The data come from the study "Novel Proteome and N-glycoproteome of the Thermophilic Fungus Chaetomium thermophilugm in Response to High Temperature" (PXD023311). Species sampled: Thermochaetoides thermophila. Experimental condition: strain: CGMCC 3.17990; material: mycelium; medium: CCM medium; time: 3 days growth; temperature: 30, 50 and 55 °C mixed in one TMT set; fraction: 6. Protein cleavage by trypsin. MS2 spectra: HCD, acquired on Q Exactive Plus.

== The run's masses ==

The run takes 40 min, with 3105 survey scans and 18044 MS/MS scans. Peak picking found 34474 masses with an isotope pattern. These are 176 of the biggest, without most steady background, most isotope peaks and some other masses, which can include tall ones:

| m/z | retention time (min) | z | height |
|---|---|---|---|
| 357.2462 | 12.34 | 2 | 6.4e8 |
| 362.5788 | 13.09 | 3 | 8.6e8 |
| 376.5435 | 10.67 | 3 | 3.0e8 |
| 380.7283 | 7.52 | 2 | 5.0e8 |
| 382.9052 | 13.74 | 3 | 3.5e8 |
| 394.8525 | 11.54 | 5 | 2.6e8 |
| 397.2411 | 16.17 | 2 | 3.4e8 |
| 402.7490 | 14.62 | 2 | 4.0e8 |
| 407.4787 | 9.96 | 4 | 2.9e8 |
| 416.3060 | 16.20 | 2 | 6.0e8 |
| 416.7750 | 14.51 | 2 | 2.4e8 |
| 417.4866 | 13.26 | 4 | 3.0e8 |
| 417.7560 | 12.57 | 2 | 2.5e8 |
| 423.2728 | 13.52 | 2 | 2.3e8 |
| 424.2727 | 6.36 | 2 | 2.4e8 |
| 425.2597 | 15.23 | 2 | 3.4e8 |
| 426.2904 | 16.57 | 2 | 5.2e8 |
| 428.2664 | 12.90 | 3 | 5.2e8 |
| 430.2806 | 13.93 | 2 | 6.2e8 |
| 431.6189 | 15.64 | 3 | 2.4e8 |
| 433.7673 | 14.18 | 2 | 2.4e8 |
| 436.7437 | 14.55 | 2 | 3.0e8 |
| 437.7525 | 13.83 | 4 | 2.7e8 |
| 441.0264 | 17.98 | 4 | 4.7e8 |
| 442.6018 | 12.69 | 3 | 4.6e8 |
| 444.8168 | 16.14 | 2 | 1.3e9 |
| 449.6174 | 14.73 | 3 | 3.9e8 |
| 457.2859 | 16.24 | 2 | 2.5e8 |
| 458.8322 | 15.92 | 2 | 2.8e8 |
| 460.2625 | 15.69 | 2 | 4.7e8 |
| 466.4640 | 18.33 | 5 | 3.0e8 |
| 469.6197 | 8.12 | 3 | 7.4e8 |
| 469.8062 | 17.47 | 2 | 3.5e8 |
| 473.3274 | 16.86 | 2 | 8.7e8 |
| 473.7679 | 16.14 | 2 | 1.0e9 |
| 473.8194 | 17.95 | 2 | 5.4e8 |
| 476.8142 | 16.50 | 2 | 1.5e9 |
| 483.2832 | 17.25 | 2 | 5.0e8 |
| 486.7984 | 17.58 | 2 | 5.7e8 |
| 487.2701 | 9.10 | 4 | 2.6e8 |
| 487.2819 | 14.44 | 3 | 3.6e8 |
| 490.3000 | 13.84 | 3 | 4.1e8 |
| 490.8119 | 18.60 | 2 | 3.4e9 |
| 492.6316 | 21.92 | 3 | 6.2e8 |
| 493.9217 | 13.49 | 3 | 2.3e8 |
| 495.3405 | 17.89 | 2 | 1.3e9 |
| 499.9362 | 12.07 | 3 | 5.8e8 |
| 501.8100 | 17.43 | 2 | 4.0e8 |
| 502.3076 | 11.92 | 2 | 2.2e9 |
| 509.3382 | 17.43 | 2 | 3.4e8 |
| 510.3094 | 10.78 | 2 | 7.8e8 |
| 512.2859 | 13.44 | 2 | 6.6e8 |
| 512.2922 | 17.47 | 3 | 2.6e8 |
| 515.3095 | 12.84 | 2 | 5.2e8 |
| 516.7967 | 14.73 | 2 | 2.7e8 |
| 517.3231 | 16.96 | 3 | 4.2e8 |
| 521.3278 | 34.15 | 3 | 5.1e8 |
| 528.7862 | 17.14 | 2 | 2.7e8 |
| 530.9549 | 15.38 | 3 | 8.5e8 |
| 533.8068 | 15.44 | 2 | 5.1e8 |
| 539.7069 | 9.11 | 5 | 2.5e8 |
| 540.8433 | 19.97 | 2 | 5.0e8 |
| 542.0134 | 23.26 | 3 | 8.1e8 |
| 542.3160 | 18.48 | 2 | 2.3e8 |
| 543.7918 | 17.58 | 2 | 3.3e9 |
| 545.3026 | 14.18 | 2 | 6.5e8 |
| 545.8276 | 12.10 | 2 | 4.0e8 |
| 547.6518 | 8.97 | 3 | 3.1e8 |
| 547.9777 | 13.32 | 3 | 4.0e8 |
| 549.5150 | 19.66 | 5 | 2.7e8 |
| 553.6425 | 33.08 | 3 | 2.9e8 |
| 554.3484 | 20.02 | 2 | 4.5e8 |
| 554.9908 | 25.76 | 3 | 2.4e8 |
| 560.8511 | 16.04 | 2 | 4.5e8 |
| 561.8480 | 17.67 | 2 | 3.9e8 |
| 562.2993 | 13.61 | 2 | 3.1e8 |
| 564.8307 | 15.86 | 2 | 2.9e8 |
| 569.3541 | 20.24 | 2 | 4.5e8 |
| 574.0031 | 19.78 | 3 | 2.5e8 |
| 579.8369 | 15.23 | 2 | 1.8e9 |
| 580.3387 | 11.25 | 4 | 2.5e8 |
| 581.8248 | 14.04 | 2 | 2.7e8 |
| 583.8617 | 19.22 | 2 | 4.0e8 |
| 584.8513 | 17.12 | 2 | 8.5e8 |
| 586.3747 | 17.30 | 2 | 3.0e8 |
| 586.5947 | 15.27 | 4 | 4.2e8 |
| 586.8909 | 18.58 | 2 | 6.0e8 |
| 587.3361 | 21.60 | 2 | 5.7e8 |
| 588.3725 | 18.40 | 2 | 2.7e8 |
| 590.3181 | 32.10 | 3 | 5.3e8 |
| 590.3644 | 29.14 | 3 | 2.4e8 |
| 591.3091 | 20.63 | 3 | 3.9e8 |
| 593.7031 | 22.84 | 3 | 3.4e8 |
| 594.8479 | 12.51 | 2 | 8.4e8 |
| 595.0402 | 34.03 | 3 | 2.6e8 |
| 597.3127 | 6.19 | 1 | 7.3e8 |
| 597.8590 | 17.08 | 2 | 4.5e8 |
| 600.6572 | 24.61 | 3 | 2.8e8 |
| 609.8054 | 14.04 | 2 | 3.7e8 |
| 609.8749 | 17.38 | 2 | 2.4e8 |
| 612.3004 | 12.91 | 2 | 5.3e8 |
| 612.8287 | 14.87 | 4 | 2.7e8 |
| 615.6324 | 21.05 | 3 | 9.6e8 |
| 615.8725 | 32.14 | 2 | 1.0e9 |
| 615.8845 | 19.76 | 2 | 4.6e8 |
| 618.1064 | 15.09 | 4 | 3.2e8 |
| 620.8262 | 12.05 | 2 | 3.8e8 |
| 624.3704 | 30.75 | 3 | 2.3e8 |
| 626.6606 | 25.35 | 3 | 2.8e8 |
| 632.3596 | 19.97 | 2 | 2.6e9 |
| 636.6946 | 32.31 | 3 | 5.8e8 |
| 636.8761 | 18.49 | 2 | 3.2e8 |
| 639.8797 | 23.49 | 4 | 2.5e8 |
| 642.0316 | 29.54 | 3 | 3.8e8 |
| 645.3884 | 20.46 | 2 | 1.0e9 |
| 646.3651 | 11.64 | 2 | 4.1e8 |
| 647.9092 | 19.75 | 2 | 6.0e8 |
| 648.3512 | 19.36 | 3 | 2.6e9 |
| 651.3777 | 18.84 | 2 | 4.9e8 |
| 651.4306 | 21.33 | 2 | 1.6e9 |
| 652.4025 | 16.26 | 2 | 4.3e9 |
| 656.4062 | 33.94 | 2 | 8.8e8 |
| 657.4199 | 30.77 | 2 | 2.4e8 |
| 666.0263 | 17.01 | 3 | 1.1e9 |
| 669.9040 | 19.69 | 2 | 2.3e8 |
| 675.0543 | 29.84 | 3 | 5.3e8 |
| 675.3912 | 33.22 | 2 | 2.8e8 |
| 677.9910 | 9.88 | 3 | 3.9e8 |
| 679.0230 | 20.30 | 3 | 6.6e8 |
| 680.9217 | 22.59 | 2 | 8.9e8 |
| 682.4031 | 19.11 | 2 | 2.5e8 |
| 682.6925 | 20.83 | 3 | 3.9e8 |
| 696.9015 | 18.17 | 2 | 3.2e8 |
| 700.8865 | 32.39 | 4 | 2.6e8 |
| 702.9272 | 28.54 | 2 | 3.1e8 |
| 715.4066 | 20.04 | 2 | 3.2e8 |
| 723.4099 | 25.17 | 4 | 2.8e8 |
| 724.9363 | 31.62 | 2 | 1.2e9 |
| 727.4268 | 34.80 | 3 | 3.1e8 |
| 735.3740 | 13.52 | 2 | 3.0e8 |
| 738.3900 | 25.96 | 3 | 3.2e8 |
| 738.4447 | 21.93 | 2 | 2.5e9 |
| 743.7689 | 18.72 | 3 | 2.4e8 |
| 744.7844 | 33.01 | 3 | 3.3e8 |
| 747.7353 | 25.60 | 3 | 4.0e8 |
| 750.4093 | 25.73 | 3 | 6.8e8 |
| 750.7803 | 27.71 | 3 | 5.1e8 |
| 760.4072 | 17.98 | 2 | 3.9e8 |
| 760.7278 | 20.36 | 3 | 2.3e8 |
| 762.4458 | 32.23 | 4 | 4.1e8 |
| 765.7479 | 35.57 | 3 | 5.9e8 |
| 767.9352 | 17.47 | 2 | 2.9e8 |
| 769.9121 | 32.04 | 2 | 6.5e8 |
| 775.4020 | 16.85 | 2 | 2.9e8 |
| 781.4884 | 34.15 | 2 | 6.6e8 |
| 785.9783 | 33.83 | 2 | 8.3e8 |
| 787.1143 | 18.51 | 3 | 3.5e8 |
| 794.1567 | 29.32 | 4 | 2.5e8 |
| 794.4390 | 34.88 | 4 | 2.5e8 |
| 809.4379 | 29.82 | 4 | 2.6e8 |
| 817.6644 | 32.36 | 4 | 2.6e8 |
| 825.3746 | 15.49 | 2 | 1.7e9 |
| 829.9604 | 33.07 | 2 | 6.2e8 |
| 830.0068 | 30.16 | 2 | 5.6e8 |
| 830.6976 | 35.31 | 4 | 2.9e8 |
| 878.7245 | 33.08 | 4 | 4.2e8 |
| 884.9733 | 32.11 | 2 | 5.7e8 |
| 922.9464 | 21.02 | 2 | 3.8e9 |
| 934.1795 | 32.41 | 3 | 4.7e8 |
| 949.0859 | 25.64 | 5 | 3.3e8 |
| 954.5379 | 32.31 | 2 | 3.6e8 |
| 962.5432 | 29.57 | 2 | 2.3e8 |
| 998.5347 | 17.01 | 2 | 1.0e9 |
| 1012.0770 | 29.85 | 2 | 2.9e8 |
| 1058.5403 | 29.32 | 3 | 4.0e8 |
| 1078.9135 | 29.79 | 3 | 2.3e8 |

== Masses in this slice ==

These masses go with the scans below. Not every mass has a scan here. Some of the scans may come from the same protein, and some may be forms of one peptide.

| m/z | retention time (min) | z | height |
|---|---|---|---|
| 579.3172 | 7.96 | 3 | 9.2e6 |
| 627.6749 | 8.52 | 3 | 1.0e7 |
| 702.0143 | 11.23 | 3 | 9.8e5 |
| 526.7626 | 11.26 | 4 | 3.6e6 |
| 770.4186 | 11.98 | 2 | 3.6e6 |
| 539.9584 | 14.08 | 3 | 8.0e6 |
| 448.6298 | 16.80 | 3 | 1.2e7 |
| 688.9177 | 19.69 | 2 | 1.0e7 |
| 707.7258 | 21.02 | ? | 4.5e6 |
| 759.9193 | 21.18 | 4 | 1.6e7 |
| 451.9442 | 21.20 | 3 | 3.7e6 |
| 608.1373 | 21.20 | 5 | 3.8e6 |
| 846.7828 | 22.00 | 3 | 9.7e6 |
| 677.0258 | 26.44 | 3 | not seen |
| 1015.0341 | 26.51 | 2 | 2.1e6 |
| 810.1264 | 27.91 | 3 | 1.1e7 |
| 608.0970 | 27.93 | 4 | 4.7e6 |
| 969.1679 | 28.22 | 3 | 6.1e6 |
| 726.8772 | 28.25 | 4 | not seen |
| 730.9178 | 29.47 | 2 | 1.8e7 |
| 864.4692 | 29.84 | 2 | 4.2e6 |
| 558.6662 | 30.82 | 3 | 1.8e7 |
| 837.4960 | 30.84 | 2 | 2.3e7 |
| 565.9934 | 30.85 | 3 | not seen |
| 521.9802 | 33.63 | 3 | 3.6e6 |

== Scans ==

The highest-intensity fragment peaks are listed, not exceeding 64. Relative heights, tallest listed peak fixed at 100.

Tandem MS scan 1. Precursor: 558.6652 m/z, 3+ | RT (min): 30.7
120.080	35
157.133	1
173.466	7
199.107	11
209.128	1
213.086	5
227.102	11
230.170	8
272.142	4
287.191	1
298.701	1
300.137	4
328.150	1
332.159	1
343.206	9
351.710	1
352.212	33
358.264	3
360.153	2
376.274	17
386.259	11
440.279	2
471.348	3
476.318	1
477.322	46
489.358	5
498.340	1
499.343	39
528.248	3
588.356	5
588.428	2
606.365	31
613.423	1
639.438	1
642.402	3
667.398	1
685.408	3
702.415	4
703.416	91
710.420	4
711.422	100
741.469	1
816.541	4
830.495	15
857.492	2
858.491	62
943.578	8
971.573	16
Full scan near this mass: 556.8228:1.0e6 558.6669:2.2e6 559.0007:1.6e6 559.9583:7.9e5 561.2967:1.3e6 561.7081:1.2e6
Ions assigned: 376.274 = y1, 477.322 = y2, 606.365 = y3, 703.416 = y4, 352.212 = y4^2+, 287.191 = b1, 386.259 = b2, 499.343 = b3, 711.422 = b5, 858.491 = b6, 971.573 = b7, 588.356 = y3-H2O, 685.408 = y4-H2O, 343.206 = y4-H2O^2+, 358.264 = a2, 471.348 = a3, 830.495 = a6, 943.578 = a7, 199.107 = internal PE-CO, 213.086 = internal PD, 227.102 = internal PE, 328.150 = internal PET, 360.153 = internal PDF, 120.080 = imm F, 230.170 = tag ion
Suggested sequence: [TMT6plex]-GVLPDFLPETK[TMT6plex]
Confidence in the match: 99%
Other contenders: none

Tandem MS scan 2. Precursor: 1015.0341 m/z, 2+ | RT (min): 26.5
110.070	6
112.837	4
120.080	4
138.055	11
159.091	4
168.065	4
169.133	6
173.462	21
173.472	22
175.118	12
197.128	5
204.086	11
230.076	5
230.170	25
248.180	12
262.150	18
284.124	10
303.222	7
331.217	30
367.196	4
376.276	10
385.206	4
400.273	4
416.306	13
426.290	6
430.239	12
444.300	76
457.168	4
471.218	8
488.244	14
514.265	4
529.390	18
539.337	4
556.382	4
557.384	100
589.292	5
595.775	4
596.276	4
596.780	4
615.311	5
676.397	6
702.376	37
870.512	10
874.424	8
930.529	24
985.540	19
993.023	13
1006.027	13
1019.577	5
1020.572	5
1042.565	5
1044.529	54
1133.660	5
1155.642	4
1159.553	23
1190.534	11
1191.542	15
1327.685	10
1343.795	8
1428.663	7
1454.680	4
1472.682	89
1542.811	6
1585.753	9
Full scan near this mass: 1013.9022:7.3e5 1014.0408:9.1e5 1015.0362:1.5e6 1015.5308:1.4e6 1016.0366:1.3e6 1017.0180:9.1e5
Ions assigned: 175.118 = y1, 262.150 = y2, 488.244 = y4, 589.292 = y5, 702.376 = y6, 874.424 = y8, 1044.529 = y10, 1159.553 = y11, 1472.682 = y14, 1585.753 = y15, 331.217 = b1, 444.300 = b2, 557.384 = b3, 870.512 = b6, 985.540 = b7, 1042.565 = b8, 1155.642 = b9, 1327.685 = b11, 471.218 = y4-NH3, 1454.680 = y14-H2O, 426.290 = b2-H2O, 303.222 = a1, 416.306 = a2, 529.390 = a3, 1006.027 = parent-H2O^2+, 230.170 = tag ion
Suggested sequence: [TMT6plex]-TLIPTDDGIGDLTPESR
Confidence in the match: 99%
Other contenders: none

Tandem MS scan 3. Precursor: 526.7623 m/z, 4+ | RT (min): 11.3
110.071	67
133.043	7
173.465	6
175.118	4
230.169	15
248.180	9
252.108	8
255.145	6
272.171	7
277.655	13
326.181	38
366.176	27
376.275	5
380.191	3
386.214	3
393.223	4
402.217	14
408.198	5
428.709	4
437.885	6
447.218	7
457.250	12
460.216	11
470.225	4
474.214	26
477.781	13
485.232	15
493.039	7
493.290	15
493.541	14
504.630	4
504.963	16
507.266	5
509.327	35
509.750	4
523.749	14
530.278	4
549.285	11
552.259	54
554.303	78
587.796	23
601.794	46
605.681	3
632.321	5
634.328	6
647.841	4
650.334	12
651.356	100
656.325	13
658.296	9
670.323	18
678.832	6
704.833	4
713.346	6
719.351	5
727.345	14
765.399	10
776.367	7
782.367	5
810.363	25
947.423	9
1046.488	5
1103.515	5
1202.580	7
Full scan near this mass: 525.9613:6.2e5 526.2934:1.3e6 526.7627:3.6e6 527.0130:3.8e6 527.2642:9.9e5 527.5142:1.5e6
Ions assigned: 175.118 = y1, 272.171 = y2, 386.214 = y3, 457.250 = y4, 554.303 = y5, 277.655 = y5^2+, 651.356 = y6, 326.181 = y6^2+, 765.399 = y7, 647.841 = y12^2+, 402.217 = b2, 549.285 = b3, 650.334 = b4, 810.363 = b5, 947.423 = b6, 474.214 = b6^2+, 1046.488 = b7, 523.749 = b7^2+, 1103.515 = b8, 552.259 = b8^2+, 1202.580 = b9, 601.794 = b9^2+, 670.323 = b10^2+, 447.218 = b10^3+, 727.345 = b11^2+, 485.232 = b11^3+, 255.145 = y2-NH3, 634.328 = y6-NH3, 632.321 = b4-H2O, 782.367 = a5, 252.108 = internal HN, 380.191 = internal NPPA, 393.223 = internal HVGV, 408.198 = internal GVHN, 110.071 = imm H, 133.043 = imm C(cam), 230.169 = tag ion
Suggested sequence: [TMT6plex]-GDFTC[Carbamidomethyl]HVGVHNPPANPR
Confidence in the match: 99%
Other contenders: none

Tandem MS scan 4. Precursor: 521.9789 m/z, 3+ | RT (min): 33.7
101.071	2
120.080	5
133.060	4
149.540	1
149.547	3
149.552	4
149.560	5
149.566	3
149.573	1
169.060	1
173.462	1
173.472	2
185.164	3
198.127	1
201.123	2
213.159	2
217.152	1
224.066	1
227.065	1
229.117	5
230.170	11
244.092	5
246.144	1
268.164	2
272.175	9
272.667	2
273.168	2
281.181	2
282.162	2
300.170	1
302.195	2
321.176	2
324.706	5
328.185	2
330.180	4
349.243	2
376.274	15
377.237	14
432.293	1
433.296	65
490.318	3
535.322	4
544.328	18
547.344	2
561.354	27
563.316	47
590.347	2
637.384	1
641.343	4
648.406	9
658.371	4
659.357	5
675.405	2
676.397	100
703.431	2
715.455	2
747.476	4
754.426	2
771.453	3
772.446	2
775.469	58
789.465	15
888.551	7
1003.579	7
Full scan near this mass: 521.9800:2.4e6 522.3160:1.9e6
Ions assigned: 376.274 = y1, 433.296 = y2, 217.152 = y2^2+, 561.354 = y3, 281.181 = y3^2+, 789.465 = y5, 377.237 = b1, 563.316 = b2, 676.397 = b3, 775.469 = b4, 888.551 = b5, 1003.579 = b6, 544.328 = y3-NH3, 272.667 = y3-NH3^2+, 658.371 = y4-H2O, 659.357 = y4-NH3, 330.180 = y4-NH3^2+, 771.453 = y5-H2O, 349.243 = a1, 535.322 = a2, 648.406 = a3, 747.476 = a4, 185.164 = internal IV-CO, 201.123 = internal LD-CO, 213.159 = internal IV, 229.117 = internal LD, 244.092 = internal DQ, 272.175 = internal WI-CO, 300.170 = internal WI, 328.185 = internal VLD, 101.071 = imm Q, 120.080 = imm F, 230.170 = tag ion
Suggested sequence: [TMT6plex]-FWIVLDQGK[TMT6plex]
Confidence in the match: 99%
Other contenders: none

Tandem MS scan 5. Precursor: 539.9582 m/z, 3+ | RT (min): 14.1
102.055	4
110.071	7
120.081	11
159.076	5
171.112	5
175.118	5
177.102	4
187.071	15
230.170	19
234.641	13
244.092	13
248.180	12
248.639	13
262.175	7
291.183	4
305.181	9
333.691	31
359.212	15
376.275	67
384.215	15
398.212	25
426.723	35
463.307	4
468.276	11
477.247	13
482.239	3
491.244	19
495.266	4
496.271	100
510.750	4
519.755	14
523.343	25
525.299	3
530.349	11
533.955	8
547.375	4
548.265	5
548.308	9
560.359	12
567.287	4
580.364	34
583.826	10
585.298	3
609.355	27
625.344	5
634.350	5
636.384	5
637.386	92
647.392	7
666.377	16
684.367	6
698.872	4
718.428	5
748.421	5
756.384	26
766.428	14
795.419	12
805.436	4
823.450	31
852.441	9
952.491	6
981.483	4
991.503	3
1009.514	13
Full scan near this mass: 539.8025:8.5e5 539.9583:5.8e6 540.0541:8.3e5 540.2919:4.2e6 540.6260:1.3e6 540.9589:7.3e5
Ions assigned: 376.275 = y1, 523.343 = y2, 262.175 = y2^2+, 580.364 = y3, 637.386 = y4, 766.428 = y5, 823.450 = y6, 952.491 = y7, 1009.514 = y8, 359.212 = b1, 496.271 = b2, 248.639 = b2^2+, 609.355 = b3, 305.181 = b3^2+, 666.377 = b4, 333.691 = b4^2+, 795.419 = b5, 398.212 = b5^2+, 852.441 = b6, 426.723 = b6^2+, 981.483 = b7, 491.244 = b7^2+, 519.755 = b8^2+, 548.265 = b9^2+, 748.421 = y5-H2O, 805.436 = y6-H2O, 991.503 = y8-H2O, 482.239 = b7-H2O^2+, 510.750 = b8-H2O^2+, 468.276 = a2, 533.955 = parent-H2O^3+, 159.076 = internal GE-CO, 171.112 = internal LG, 187.071 = internal GE, 244.092 = internal GEG, 102.055 = imm E, 110.071 = imm H, 120.081 = imm F, 230.170 = tag ion
Suggested sequence: [TMT6plex]-EHLGEGEGGFK[TMT6plex]
Confidence in the match: 99%
Other contenders: none

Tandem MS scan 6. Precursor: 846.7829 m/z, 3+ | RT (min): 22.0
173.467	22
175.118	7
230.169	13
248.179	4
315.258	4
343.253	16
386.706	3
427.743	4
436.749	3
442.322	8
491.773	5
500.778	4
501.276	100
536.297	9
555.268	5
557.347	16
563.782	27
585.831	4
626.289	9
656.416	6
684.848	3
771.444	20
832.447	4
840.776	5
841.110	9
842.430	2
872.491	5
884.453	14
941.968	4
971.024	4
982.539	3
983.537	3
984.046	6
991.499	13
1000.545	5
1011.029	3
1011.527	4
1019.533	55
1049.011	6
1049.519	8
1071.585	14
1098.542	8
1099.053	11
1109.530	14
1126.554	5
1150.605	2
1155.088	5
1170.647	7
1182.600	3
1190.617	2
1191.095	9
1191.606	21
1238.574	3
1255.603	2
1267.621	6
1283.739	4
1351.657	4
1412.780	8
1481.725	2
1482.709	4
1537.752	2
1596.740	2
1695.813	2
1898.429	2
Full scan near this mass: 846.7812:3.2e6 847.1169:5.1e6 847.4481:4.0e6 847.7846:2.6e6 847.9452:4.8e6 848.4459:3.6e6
Ions assigned: 175.118 = y1, 501.276 = y5, 386.706 = y7^2+, 1126.554 = y11, 563.782 = y11^2+, 1255.603 = y12, 684.848 = y13^2+, 884.453 = y17^2+, 941.968 = y18^2+, 991.499 = y19^2+, 1049.011 = y20^2+, 1098.542 = y21^2+, 343.253 = b1, 442.322 = b2, 557.347 = b3, 656.416 = b4, 771.444 = b5, 872.491 = b6, 1000.545 = b7, 1071.585 = b8, 1170.647 = b9, 1283.739 = b10, 1412.780 = b11, 1019.533 = b17^2+, 1109.530 = y11-NH3, 555.268 = y11-NH3^2+, 1238.574 = y12-NH3, 1351.657 = y13-NH3, 982.539 = b7-H2O, 1011.029 = b17-NH3^2+, 315.258 = a1, 840.776 = parent-H2O^3+, 841.110 = parent-NH3^3+, 626.289 = internal PGAERD, 230.169 = tag ion, 983.537 = b7-H2O 13C, 1011.527 = b17-NH3^2+ 13C, 1049.519 = y20^2+ 13C
Suggested sequence: [TMT6plex]-LVDVDTQAVIEPGAERDPATGR
Confidence in the match: 99%
Other contenders: none

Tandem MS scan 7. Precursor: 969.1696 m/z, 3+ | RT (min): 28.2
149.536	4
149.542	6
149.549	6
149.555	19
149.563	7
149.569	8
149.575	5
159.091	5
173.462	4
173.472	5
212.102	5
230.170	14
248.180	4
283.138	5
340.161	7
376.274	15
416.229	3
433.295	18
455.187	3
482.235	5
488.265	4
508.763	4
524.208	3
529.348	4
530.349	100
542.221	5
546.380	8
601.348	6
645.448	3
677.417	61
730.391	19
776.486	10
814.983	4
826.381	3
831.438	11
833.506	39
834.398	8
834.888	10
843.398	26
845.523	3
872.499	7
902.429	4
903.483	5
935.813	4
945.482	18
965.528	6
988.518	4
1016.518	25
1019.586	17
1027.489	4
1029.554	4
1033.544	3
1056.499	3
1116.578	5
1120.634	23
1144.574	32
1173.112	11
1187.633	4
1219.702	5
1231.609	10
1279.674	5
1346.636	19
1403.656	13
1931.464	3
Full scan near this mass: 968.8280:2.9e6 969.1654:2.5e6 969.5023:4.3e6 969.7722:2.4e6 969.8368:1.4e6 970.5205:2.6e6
Ions assigned: 376.274 = y1, 433.295 = y2, 530.349 = y3, 677.417 = y4, 776.486 = y5, 833.506 = y6, 1019.586 = y7, 1120.634 = y8, 1219.702 = y9, 488.265 = b3, 601.348 = b4, 730.391 = b5, 831.438 = b6, 945.482 = b7, 1016.518 = b8, 1144.574 = b9, 1231.609 = b10, 1346.636 = b11, 1403.656 = b12, 988.518 = a8, 1116.578 = a9, 212.102 = internal PN, 283.138 = internal PNA, 340.161 = internal GPNA, 159.091 = imm W, 230.170 = tag ion
Suggested sequence: [TMT6plex]-SGNLETNAQSDGPNAVTWGVFPGK[TMT6plex] selected as M+1
Confidence in the match: 99%
Other contenders: none

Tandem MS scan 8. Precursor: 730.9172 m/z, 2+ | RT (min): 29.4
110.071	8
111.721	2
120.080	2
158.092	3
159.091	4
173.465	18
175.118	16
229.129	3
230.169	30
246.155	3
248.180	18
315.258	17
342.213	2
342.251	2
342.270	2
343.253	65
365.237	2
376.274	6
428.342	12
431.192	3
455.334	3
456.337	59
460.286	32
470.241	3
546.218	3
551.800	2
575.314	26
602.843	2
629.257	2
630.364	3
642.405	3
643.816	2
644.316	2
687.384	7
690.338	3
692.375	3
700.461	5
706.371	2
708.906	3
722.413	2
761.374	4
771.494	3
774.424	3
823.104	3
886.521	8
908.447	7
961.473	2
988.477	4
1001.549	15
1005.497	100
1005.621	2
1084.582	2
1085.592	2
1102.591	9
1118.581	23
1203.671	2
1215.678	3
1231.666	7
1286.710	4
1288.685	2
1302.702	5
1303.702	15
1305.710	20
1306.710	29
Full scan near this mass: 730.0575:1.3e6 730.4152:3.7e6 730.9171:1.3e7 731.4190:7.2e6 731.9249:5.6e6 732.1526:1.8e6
Ions assigned: 175.118 = y1, 246.155 = y2, 460.286 = y4, 575.314 = y5, 690.338 = y6, 761.374 = y7, 908.447 = y8, 1005.497 = y9, 1118.581 = y10, 343.253 = b1, 456.337 = b2, 700.461 = b4, 771.494 = b5, 886.521 = b6, 1001.549 = b7, 1102.591 = b8, 1215.678 = b9, 1286.710 = b10, 158.092 = y1-NH3, 229.129 = y2-NH3, 342.213 = y3-NH3, 988.477 = y9-NH3, 1084.582 = b8-H2O, 315.258 = a1, 428.342 = a2, 431.192 = internal PFAD, 546.218 = internal PFADD, 120.080 = imm F, 230.169 = tag ion, 1085.592 = b8-H2O 13C
Suggested sequence: [TMT6plex]-LIPFADDTIAR
Confidence in the match: 99%
Other contenders: none

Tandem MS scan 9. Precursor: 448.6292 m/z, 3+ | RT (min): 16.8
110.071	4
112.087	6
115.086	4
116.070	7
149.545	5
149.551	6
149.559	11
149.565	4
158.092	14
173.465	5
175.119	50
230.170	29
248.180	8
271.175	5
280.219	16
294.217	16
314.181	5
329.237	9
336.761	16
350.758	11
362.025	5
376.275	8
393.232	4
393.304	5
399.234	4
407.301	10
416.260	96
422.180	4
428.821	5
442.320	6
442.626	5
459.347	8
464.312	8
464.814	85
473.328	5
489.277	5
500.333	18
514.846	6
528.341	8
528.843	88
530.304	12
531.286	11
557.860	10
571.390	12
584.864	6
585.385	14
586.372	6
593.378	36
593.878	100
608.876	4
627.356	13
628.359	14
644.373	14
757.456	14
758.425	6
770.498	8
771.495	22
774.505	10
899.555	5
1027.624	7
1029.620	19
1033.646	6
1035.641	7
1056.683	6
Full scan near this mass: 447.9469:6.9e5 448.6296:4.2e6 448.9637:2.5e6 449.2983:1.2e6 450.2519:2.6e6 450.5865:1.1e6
Ions assigned: 175.119 = y1, 416.260 = y4, 531.286 = y5, 644.373 = y6, 757.456 = y7, 294.217 = b1^2+, 350.758 = b2^2+, 407.301 = b3^2+, 464.814 = b4^2+, 500.333 = b5^2+, 1056.683 = b6, 528.843 = b6^2+, 585.385 = b7^2+, 158.092 = y1-NH3, 271.175 = y2-NH3, 399.234 = y4-NH3, 442.626 = parent-H2O^3+, 112.087 = imm R-NH3, 230.170 = tag ion
Suggested sequence: [TMT6plex]-K[TMT6plex]ILDAGIR
Confidence in the match: 99%
Other contenders: none

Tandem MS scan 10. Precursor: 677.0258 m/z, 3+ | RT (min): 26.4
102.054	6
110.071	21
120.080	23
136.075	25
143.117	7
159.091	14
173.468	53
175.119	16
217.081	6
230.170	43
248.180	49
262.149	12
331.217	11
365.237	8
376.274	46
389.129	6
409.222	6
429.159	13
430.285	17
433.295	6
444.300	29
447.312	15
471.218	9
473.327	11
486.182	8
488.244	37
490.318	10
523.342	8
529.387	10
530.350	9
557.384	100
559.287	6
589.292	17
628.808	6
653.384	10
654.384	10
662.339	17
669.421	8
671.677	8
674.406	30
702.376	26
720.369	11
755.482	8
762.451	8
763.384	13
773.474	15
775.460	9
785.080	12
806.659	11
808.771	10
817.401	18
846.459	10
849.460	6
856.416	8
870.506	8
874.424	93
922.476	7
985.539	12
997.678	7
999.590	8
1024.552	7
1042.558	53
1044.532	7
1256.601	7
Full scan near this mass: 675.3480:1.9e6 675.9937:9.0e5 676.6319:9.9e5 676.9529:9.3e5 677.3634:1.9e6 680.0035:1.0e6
Same neutral mass as scan 2, at another charge and at about the same time. Shared peaks include scan 2's b8, y1, y2, y4, y5, y6, y8 and y10.
Ions assigned: 175.119 = y1, 262.149 = y2, 488.244 = y4, 589.292 = y5, 702.376 = y6, 817.401 = y7, 874.424 = y8, 1044.532 = y10, 331.217 = b1, 444.300 = b2, 557.384 = b3, 755.482 = b5, 870.506 = b6, 985.539 = b7, 1042.558 = b8, 471.218 = y4-NH3, 856.416 = y8-H2O, 1024.552 = b8-H2O, 529.387 = a3, 217.081 = internal TD, 389.129 = internal TDDG, 429.159 = internal PTDD, 486.182 = internal PTDDG, 102.054 = imm E, 230.170 = tag ion
Suggested sequence: [TMT6plex]-TLIPTDDGIGDLTPESR
Confidence in the match: 99%
Other contenders: none

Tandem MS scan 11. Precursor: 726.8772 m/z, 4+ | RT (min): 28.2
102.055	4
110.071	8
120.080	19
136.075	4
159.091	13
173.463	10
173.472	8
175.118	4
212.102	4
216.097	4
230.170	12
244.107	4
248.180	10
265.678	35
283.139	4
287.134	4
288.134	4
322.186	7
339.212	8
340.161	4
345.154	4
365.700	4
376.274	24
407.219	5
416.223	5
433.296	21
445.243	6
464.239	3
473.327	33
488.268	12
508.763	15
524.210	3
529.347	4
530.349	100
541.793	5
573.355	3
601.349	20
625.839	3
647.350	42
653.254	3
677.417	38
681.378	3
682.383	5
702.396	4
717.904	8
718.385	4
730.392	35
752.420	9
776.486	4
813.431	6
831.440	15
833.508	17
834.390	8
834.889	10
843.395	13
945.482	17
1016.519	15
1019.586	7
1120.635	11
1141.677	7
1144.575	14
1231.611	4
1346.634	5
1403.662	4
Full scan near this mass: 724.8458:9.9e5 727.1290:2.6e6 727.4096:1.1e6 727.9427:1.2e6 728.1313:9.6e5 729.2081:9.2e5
Ions assigned: 376.274 = y1, 433.296 = y2, 530.349 = y3, 265.678 = y3^2+, 677.417 = y4, 339.212 = y4^2+, 776.486 = y5, 833.508 = y6, 1019.586 = y7, 1120.635 = y8, 488.268 = b3, 601.349 = b4, 730.392 = b5, 831.440 = b6, 945.482 = b7, 1016.519 = b8, 1144.575 = b9, 1231.611 = b10, 1346.634 = b11, 1403.662 = b12, 813.431 = b6-H2O, 573.355 = a4, 702.396 = a5, 212.102 = internal PN, 216.097 = internal TN, 244.107 = internal WG, 283.139 = internal PNA, 287.134 = internal TNA, 288.134 = internal TW, 340.161 = internal GPNA, 345.154 = internal TWG, 102.055 = imm E, 120.080 = imm F, 159.091 = imm W, 230.170 = tag ion
Suggested sequence: [TMT6plex]-SGNLETNAQSDGPNAVTWGVFPGK[TMT6plex]
Confidence in the match: 99%
Other contenders: none

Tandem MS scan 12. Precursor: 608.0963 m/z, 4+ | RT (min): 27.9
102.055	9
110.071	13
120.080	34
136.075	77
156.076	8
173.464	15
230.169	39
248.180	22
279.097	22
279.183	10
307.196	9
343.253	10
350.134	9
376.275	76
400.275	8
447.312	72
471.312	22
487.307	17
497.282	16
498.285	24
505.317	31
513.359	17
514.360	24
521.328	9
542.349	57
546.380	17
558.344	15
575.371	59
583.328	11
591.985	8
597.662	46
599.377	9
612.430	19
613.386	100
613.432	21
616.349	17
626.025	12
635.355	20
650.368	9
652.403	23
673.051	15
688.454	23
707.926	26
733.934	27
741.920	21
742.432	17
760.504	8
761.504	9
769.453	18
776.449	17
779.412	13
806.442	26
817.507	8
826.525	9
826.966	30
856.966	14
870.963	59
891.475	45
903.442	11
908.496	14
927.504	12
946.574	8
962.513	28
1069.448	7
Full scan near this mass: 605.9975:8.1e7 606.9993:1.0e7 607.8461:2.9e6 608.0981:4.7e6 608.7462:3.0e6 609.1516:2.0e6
Ions assigned: 376.275 = y1, 447.312 = y2, 575.371 = y3, 688.454 = y4, 652.403 = y7^2+, 733.934 = y8^2+, 769.453 = y9^2+, 826.966 = y10^2+, 908.496 = y11^2+, 343.253 = b1, 471.312 = b2, 542.349 = b3, 613.386 = b4, 776.449 = b5, 891.475 = b6, 962.513 = b7, 741.920 = b9^2+, 806.442 = b10^2+, 870.963 = b11^2+, 927.504 = b12^2+, 558.344 = y3-NH3, 279.097 = internal YD, 350.134 = internal AYD, 487.307 = internal K[TMT6plex]E, 521.328 = internal YK[TMT6plex], 616.349 = internal K[TMT6plex]EE, 650.368 = internal YK[TMT6plex]E, 779.412 = internal YK[TMT6plex]EE, 102.055 = imm E, 136.075 = imm Y, 230.169 = tag ion
Suggested sequence: [TMT6plex]-IQAAYDAYK[TMT6plex]EELQAK[TMT6plex] selected as M+1
Confidence in the match: 99%
Other contenders: none

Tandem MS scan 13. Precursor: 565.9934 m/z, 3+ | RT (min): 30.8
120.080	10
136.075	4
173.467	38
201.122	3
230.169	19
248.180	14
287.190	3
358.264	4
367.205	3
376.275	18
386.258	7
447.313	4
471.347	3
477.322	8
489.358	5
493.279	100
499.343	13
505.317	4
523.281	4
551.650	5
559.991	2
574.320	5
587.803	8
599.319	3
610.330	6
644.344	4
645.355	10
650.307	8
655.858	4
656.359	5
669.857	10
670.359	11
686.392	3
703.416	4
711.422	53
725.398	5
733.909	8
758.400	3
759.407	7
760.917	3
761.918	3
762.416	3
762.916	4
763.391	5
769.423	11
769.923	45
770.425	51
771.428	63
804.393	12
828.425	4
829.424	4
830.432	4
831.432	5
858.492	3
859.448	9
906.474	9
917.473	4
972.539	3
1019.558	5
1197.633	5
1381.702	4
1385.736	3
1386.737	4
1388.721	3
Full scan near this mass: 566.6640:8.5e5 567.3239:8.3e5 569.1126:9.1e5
Relative to scan 1, this peptide measures about 21.98 Da heavier. The peaks in common include that scan's b1, b2, b3, b5, b6, y1 and y2. Shifted by that mass: that scan's y4 to 725.398.
Ions assigned: 376.275 = y1, 477.322 = y2, 725.398 = y4, 493.279 = y6^2+, 1197.633 = y8, 599.319 = y8^2+, 655.858 = y9^2+, 287.190 = b1, 386.258 = b2, 499.343 = b3, 711.422 = b5, 858.492 = b6, 610.330 = y3-H2O, 358.264 = a2, 471.347 = a3, 559.991 = parent-H2O^3+, 120.080 = imm F, 230.169 = tag ion, 656.359 = y9^2+ 13C
Suggested sequence: [TMT6plex]-GVLPDFLPETK[TMT6plex] + a sodium ion in place of a proton (+21.982 Da) (site open)
Confidence in the match: 90%
Other contenders: none

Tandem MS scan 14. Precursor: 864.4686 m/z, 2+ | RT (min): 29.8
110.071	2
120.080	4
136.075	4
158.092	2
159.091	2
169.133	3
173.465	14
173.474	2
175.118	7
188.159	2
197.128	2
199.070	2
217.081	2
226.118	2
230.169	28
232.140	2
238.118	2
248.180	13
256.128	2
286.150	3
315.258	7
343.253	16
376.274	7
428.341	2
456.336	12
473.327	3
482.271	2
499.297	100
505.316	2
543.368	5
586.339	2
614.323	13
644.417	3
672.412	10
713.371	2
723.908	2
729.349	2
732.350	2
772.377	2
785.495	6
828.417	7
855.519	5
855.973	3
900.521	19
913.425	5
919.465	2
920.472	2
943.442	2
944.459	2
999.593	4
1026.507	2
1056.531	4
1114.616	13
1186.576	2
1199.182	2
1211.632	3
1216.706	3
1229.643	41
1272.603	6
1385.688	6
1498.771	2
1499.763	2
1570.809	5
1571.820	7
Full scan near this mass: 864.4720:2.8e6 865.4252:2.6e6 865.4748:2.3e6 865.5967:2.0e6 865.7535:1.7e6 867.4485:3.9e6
Ions assigned: 175.118 = y1, 232.140 = y2, 499.297 = y5, 614.323 = y6, 729.349 = y7, 828.417 = y8, 943.442 = y9, 1056.531 = y10, 1272.603 = y12, 1385.688 = y13, 343.253 = b1, 456.336 = b2, 543.368 = b3, 672.412 = b4, 785.495 = b5, 900.521 = b6, 999.593 = b7, 1114.616 = b8, 1229.643 = b9, 158.092 = y1-NH3, 286.150 = y3-NH3, 482.271 = y5-NH3, 1211.632 = b9-H2O, 315.258 = a1, 428.341 = a2, 644.417 = a4, 169.133 = internal PV-CO, 197.128 = internal PV, 199.070 = internal SE-H2O, 217.081 = internal SE, 230.169 = tag ion
Suggested sequence: [TMT6plex]-LLSELDVDDPVAGR
Confidence in the match: 99%
Other contenders: none

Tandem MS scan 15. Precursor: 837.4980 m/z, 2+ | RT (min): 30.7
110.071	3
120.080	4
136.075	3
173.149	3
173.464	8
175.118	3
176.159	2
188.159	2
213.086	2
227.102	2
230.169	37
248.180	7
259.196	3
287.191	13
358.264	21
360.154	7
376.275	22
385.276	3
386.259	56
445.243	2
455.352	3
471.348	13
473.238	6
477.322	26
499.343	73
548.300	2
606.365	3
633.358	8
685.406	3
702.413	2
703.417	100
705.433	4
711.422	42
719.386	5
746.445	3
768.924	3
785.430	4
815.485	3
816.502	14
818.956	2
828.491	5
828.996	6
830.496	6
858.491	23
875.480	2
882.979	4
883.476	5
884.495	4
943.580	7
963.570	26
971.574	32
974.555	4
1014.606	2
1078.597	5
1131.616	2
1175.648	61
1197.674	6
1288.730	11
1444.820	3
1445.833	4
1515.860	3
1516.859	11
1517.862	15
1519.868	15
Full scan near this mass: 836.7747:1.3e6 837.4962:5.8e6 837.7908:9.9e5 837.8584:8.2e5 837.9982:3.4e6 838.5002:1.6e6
The same neutral mass as scan 1, in a different charge state and at about the same time. The peaks in common include scan 1's b3, b5, b6, b7, y1, y2, y3 and y4.
Ions assigned: 376.275 = y1, 477.322 = y2, 606.365 = y3, 703.417 = y4, 816.502 = y5, 963.570 = y6, 1078.597 = y7, 1175.648 = y8, 1288.730 = y9, 287.191 = b1, 386.259 = b2, 499.343 = b3, 711.422 = b5, 858.491 = b6, 971.574 = b7, 1197.674 = b9, 685.406 = y4-H2O, 259.196 = a1, 358.264 = a2, 471.348 = a3, 830.496 = a6, 943.580 = a7, 828.491 = parent-H2O^2+, 213.086 = internal PD, 227.102 = internal PE, 360.154 = internal PDF, 473.238 = internal LPDF, 120.080 = imm F, 230.169 = tag ion, 828.996 = parent-H2O^2+ 13C
Suggested sequence: [TMT6plex]-GVLPDFLPETK[TMT6plex]
Confidence in the match: 99%
Other contenders: none

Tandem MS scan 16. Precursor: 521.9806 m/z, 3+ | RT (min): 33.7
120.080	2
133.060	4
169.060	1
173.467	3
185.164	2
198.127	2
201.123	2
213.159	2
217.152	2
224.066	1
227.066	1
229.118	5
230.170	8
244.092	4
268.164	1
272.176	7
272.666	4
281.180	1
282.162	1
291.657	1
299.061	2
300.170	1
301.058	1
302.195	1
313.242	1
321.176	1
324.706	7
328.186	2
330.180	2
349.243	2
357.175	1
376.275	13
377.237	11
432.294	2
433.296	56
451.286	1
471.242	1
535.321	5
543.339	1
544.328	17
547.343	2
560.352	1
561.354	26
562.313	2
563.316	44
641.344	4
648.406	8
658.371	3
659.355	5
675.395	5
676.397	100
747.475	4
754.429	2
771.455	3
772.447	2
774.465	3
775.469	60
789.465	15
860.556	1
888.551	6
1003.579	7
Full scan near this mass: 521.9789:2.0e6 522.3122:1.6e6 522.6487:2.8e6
The same precursor as scan 4 and at about the same time. Recurring here: that scan's b5, b6, y1, y2, y2^2+, y3, y3^2+ and y5.
Ions assigned: 376.275 = y1, 433.296 = y2, 217.152 = y2^2+, 561.354 = y3, 281.180 = y3^2+, 789.465 = y5, 377.237 = b1, 563.316 = b2, 676.397 = b3, 775.469 = b4, 888.551 = b5, 1003.579 = b6, 543.339 = y3-H2O, 544.328 = y3-NH3, 272.666 = y3-NH3^2+, 658.371 = y4-H2O, 659.355 = y4-NH3, 330.180 = y4-NH3^2+, 771.455 = y5-H2O, 349.243 = a1, 535.321 = a2, 648.406 = a3, 747.475 = a4, 860.556 = a5, 185.164 = internal IV-CO, 201.123 = internal LD-CO, 213.159 = internal IV, 229.118 = internal LD, 244.092 = internal DQ, 272.176 = internal WI-CO, 300.170 = internal WI, 328.186 = internal VLD, 357.175 = internal LDQ, 120.080 = imm F, 230.170 = tag ion
Suggested sequence: [TMT6plex]-FWIVLDQGK[TMT6plex]
Confidence in the match: 99%
Other contenders: none

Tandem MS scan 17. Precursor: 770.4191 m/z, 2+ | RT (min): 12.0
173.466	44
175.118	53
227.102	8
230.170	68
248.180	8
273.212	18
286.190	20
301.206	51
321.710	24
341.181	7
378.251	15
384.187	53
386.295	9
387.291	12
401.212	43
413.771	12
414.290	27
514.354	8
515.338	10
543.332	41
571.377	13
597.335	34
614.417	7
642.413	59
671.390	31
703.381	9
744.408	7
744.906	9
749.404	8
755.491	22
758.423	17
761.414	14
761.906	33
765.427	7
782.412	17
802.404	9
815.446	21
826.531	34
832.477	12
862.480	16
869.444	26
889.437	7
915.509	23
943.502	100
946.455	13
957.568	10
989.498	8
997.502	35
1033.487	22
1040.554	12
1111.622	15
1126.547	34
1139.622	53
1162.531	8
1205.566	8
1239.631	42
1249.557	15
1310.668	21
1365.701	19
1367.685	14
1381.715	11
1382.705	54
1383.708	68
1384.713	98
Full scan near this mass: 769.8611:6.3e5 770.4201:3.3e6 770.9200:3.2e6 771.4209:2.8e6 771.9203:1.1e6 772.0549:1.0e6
Ions assigned: 175.118 = y1, 401.212 = y3, 597.335 = y5, 782.412 = y7, 869.444 = y8, 997.502 = y9, 1126.547 = y10, 1239.631 = y11, 301.206 = b1, 414.290 = b2, 543.332 = b3, 671.390 = b4, 758.423 = b5, 815.446 = b6, 943.502 = b7, 1040.554 = b8, 1139.622 = b9, 384.187 = y3-NH3, 273.212 = a1, 386.295 = a2, 515.338 = a3, 915.509 = a7, 1111.622 = a9, 761.414 = parent-H2O^2+, 761.906 = parent-NH3^2+, 227.102 = internal PE, 230.170 = tag ion
Suggested sequence: [TMT6plex]-ALEQSGQPVPER
Confidence in the match: 99%
Other contenders: none

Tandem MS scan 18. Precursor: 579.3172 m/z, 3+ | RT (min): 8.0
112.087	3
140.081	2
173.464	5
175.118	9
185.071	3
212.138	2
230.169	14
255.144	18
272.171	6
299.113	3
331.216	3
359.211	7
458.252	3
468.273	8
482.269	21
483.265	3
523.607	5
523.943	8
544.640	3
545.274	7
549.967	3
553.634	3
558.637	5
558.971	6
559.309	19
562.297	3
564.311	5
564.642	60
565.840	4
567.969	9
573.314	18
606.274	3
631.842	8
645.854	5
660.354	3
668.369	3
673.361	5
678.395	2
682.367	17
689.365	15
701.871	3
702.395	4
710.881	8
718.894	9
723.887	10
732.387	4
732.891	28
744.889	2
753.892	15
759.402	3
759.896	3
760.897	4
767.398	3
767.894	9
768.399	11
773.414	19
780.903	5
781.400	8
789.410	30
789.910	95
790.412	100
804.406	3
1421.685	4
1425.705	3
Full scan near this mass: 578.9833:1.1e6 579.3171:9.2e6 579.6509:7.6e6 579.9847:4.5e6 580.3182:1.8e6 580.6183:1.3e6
Ions assigned: 175.118 = y1, 272.171 = y2, 773.414 = y7, 565.840 = y8^2+, 645.854 = y9^2+, 689.365 = y10^2+, 359.211 = b1, 606.274 = b3, 482.269 = b4^2+, 631.842 = b7^2+, 682.367 = b8^2+, 732.891 = b9^2+, 255.144 = y2-NH3, 673.361 = b8-H2O^2+, 723.887 = b9-H2O^2+, 331.216 = a1, 573.314 = parent-H2O^3+, 112.087 = imm R-NH3, 230.169 = tag ion
Suggested sequence: [TMT6plex]-ESC[Carbamidomethyl]K[TMT6plex]PTTTTPR
Confidence in the match: 99%
Other contenders: none

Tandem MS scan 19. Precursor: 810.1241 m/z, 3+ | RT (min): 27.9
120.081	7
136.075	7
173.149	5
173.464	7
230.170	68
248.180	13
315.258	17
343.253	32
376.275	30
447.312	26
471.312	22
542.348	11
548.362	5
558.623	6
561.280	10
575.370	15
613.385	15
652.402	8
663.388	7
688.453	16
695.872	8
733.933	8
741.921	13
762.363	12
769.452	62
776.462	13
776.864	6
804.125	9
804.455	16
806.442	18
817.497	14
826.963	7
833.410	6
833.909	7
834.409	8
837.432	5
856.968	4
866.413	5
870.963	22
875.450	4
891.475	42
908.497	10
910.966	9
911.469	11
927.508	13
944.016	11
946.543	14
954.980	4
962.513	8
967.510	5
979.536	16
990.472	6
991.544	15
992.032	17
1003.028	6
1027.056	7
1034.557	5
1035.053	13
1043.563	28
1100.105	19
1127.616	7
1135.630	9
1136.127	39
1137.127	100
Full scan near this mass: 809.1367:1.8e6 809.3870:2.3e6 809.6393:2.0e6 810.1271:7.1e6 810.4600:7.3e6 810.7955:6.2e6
Ions assigned: 376.275 = y1, 447.312 = y2, 575.370 = y3, 688.453 = y4, 817.497 = y5, 946.543 = y6, 652.402 = y7^2+, 733.933 = y8^2+, 769.452 = y9^2+, 826.963 = y10^2+, 908.497 = y11^2+, 944.016 = y12^2+, 979.536 = y13^2+, 1043.563 = y14^2+, 343.253 = b1, 471.312 = b2, 542.348 = b3, 613.385 = b4, 891.475 = b6, 962.513 = b7, 741.921 = b9^2+, 806.442 = b10^2+, 870.963 = b11^2+, 927.508 = b12^2+, 1027.056 = b14^2+, 1034.557 = y14-H2O^2+, 1035.053 = y14-NH3^2+, 315.258 = a1, 804.125 = parent-H2O^3+, 804.455 = parent-NH3^3+, 136.075 = imm Y, 230.170 = tag ion
Suggested sequence: [TMT6plex]-IQAAYDAYK[TMT6plex]EELQAK[TMT6plex]
Confidence in the match: 99%
Other contenders: none

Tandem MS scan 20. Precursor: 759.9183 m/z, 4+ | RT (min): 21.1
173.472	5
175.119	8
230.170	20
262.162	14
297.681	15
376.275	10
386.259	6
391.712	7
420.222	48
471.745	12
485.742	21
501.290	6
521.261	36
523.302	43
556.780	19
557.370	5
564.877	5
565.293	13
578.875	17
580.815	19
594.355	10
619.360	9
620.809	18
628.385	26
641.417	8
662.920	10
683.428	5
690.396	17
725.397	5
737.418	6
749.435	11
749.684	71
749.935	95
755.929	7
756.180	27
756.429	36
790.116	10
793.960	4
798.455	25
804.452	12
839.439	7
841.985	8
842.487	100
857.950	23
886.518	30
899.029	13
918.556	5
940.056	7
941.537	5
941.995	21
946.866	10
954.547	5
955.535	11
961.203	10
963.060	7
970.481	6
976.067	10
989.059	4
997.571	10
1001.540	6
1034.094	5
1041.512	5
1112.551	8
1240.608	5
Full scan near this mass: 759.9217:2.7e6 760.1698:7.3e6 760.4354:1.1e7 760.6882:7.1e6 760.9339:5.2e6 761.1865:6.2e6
Ions assigned: 376.275 = y1, 619.360 = y3, 690.396 = y4, 886.518 = y6, 1001.540 = y7, 737.418 = y9^2+, 793.960 = y10^2+, 842.487 = y11^2+, 899.029 = y12^2+, 963.060 = y13^2+, 1034.094 = y15^2+, 386.259 = b2, 262.162 = b3^2+, 594.355 = b4, 297.681 = b4^2+, 725.397 = b5, 391.712 = b6^2+, 839.439 = b7, 420.222 = b7^2+, 970.481 = b8, 485.742 = b8^2+, 1041.512 = b9, 521.261 = b9^2+, 1112.551 = b10, 556.780 = b10^2+, 1240.608 = b11, 620.809 = b11^2+, 954.547 = y13-NH3^2+, 683.428 = internal PIK[TMT6plex]D, 798.455 = internal PIK[TMT6plex]DD, 230.170 = tag ion
Suggested sequence: [TMT6plex]-GVHAMGGMAAQIPIK[TMT6plex]DDPVANEK[TMT6plex]
Confidence in the match: 99%
Other contenders: none

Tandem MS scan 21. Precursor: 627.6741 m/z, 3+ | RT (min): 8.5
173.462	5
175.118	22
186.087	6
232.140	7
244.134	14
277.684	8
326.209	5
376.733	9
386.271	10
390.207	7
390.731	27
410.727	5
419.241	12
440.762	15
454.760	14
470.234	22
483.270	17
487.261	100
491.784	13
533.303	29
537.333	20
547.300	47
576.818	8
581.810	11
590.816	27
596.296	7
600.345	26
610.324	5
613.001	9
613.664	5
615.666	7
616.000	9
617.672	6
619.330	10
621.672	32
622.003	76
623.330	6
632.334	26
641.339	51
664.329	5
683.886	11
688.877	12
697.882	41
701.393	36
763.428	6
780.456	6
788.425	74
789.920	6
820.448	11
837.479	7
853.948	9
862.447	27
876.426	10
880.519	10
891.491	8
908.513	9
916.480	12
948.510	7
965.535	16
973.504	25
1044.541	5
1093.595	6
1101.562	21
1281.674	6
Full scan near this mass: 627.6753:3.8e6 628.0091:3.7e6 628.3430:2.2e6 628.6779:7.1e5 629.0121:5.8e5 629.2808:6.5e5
Ions assigned: 175.118 = y1, 390.207 = y3, 487.261 = y4, 244.134 = y4^2+, 600.345 = y5, 701.393 = y6, 788.425 = y7, 916.480 = y8, 973.504 = y9, 1044.541 = y10, 1101.562 = y11, 664.329 = y13^2+, 386.271 = b1, 277.684 = b3^2+, 326.209 = b4^2+, 780.456 = b5, 390.731 = b5^2+, 837.479 = b6, 419.241 = b6^2+, 908.513 = b7, 454.760 = b7^2+, 965.535 = b8, 483.270 = b8^2+, 1093.595 = b9, 547.300 = b9^2+, 590.816 = b10^2+, 1281.674 = b11, 641.339 = b11^2+, 697.882 = b12^2+, 789.920 = b14^2+, 853.948 = b15^2+, 470.234 = y4-NH3, 537.333 = b3-NH3, 763.428 = b5-NH3, 820.448 = b6-NH3, 410.727 = b6-NH3^2+, 891.491 = b7-NH3, 948.510 = b8-NH3, 581.810 = b10-H2O^2+, 632.334 = b11-H2O^2+, 688.877 = b12-H2O^2+, 880.519 = a7, 621.672 = parent-H2O^3+, 622.003 = parent-NH3^3+, 186.087 = internal GQ
Suggested sequence: [TMT6plex]-RPAPEGAGQSTLPSQR
Confidence in the match: 99%
Other contenders: none

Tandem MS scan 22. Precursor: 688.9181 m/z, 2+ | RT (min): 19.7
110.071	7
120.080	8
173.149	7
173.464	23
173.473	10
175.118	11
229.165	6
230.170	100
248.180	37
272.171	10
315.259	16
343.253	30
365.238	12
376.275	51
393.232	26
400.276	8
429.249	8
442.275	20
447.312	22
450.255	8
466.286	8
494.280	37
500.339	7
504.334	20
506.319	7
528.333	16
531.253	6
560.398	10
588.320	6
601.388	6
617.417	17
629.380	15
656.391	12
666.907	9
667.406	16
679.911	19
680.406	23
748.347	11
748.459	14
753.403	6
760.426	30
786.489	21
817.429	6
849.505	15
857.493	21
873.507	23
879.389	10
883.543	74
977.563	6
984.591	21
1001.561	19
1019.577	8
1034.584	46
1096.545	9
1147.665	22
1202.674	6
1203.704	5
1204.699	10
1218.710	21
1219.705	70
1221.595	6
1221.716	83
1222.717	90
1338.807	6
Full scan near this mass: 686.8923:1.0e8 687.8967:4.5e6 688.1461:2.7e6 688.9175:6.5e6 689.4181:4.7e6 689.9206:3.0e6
Ions assigned: 376.275 = y1, 504.334 = y2, 617.417 = y3, 748.459 = y4, 849.505 = y5, 977.563 = y6, 1034.584 = y7, 343.253 = b1, 400.276 = b2, 528.333 = b3, 629.380 = b4, 760.426 = b5, 873.507 = b6, 1001.561 = b7, 315.259 = a1, 500.339 = a3, 601.388 = a4, 679.911 = parent-H2O^2+, 680.406 = parent-NH3^2+, 230.170 = tag ion
Suggested sequence: [TMT6plex]-LGQTMIQK[TMT6plex]
Confidence in the match: 99%
Other contenders: none

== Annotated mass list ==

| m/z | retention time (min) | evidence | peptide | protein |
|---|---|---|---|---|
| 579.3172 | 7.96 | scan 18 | [TMT6plex]-ESC[Carbamidomethyl]K[TMT6plex]PTTTTPR | TOG domain-containing protein (G0S5U1) |
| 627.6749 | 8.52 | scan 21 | [TMT6plex]-RPAPEGAGQSTLPSQR | Uncharacterized protein (G0SCU3) |
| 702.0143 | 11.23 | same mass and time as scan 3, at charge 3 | [TMT6plex]-GDFTC[Carbamidomethyl]HVGVHNPPANPR | C2H2-type domain-containing protein (G0SBQ9) |
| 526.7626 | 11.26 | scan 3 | [TMT6plex]-GDFTC[Carbamidomethyl]HVGVHNPPANPR | C2H2-type domain-containing protein (G0SBQ9) |
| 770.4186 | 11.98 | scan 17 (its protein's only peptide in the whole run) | [TMT6plex]-ALEQSGQPVPER | RNA helicase (G0S0C8) (rests on one peptide) |
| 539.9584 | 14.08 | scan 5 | [TMT6plex]-EHLGEGEGGFK[TMT6plex] | C2H2-type domain-containing protein (G0SBQ9) |
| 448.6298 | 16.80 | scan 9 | [TMT6plex]-K[TMT6plex]ILDAGIR | Methylenetetrahydrofolate reductase-like protein (G0S5U9) |
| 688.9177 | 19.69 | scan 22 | [TMT6plex]-LGQTMIQK[TMT6plex] | Pre-mRNA-splicing factor RSE1 (G0S5A2) |
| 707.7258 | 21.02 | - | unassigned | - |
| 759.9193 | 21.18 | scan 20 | [TMT6plex]-GVHAMGGMAAQIPIK[TMT6plex]DDPVANEK[TMT6plex] | Malate synthase (G0S166) |
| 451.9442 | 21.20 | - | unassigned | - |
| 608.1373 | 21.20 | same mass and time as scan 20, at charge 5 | [TMT6plex]-GVHAMGGMAAQIPIK[TMT6plex]DDPVANEK[TMT6plex] | Malate synthase (G0S166) |
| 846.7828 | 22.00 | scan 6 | [TMT6plex]-LVDVDTQAVIEPGAERDPATGR | Uncharacterized protein (G0SCU3) |
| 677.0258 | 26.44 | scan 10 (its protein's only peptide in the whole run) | [TMT6plex]-TLIPTDDGIGDLTPESR | N-acetylglucosamine-induced protein 1 (G0S4G0) (rests on one peptide) |
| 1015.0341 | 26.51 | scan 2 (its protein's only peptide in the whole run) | [TMT6plex]-TLIPTDDGIGDLTPESR | N-acetylglucosamine-induced protein 1 (G0S4G0) (rests on one peptide) |
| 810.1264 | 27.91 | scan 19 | [TMT6plex]-IQAAYDAYK[TMT6plex]EELQAK[TMT6plex] | C2H2-type domain-containing protein (G0SBQ9) |
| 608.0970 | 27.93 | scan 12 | [TMT6plex]-IQAAYDAYK[TMT6plex]EELQAK[TMT6plex] selected as M+1 | C2H2-type domain-containing protein (G0SBQ9) |
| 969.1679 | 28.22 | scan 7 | [TMT6plex]-SGNLETNAQSDGPNAVTWGVFPGK[TMT6plex] selected as M+1 | Methylenetetrahydrofolate reductase-like protein (G0S5U9) |
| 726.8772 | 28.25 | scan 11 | [TMT6plex]-SGNLETNAQSDGPNAVTWGVFPGK[TMT6plex] | Methylenetetrahydrofolate reductase-like protein (G0S5U9) |
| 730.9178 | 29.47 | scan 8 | [TMT6plex]-LIPFADDTIAR | Pre-mRNA-splicing factor RSE1 (G0S5A2) |
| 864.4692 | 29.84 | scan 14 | [TMT6plex]-LLSELDVDDPVAGR | TOG domain-containing protein (G0S5U1) |
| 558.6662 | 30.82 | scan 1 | [TMT6plex]-GVLPDFLPETK[TMT6plex] | Malate synthase (G0S166) |
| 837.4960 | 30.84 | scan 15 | [TMT6plex]-GVLPDFLPETK[TMT6plex] | Malate synthase (G0S166) |
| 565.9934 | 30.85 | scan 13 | [TMT6plex]-GVLPDFLPETK[TMT6plex] + a sodium ion in place of a proton (+21.982 Da) (site open) | Malate synthase (G0S166) |
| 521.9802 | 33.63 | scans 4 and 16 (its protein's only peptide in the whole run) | [TMT6plex]-FWIVLDQGK[TMT6plex] | ADP-ribosylation factor GTPase-activating protein (G0SBP6) (rests on one peptide) |

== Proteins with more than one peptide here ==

- Scans 1, 13, 15 and 20: 2 peptides of Malate synthase (CTHT_0012510, G0S166, Chaetomium thermophilum). These scans cover residues 61-71 and 325-347 of its 542 residues.
- Scans 3, 5, 12 and 19: 3 peptides of C2H2-type domain-containing protein (CTHT_0054450, G0SBQ9, Chaetomium thermophilum). These scans cover residues 166-180, 308-318 and 390-406 of its 908 residues.
- Scans 6 and 21: 2 peptides of Uncharacterized protein (CTHT_0058440, G0SCU3, Chaetomium thermophilum). These scans cover residues 365-386 and 436-451 of its 579 residues.
- Scans 7, 9 and 11: 2 peptides of Methylenetetrahydrofolate reductase-like protein (CTHT_0033700, G0S5U9, Chaetomium thermophilum). These scans cover residues 264-271 and 490-513 of its 614 residues.
- Scans 8 and 22: 2 peptides of Pre-mRNA-splicing factor RSE1 (CTHT_0024090, G0S5A2, Chaetomium thermophilum). These scans cover residues 782-789 and 1017-1027 of its 1213 residues.
- Scans 14 and 18: 2 peptides of TOG domain-containing protein (CTHT_0033610, G0S5U1, Chaetomium thermophilum). These scans cover residues 745-755 and 858-871 of its 976 residues.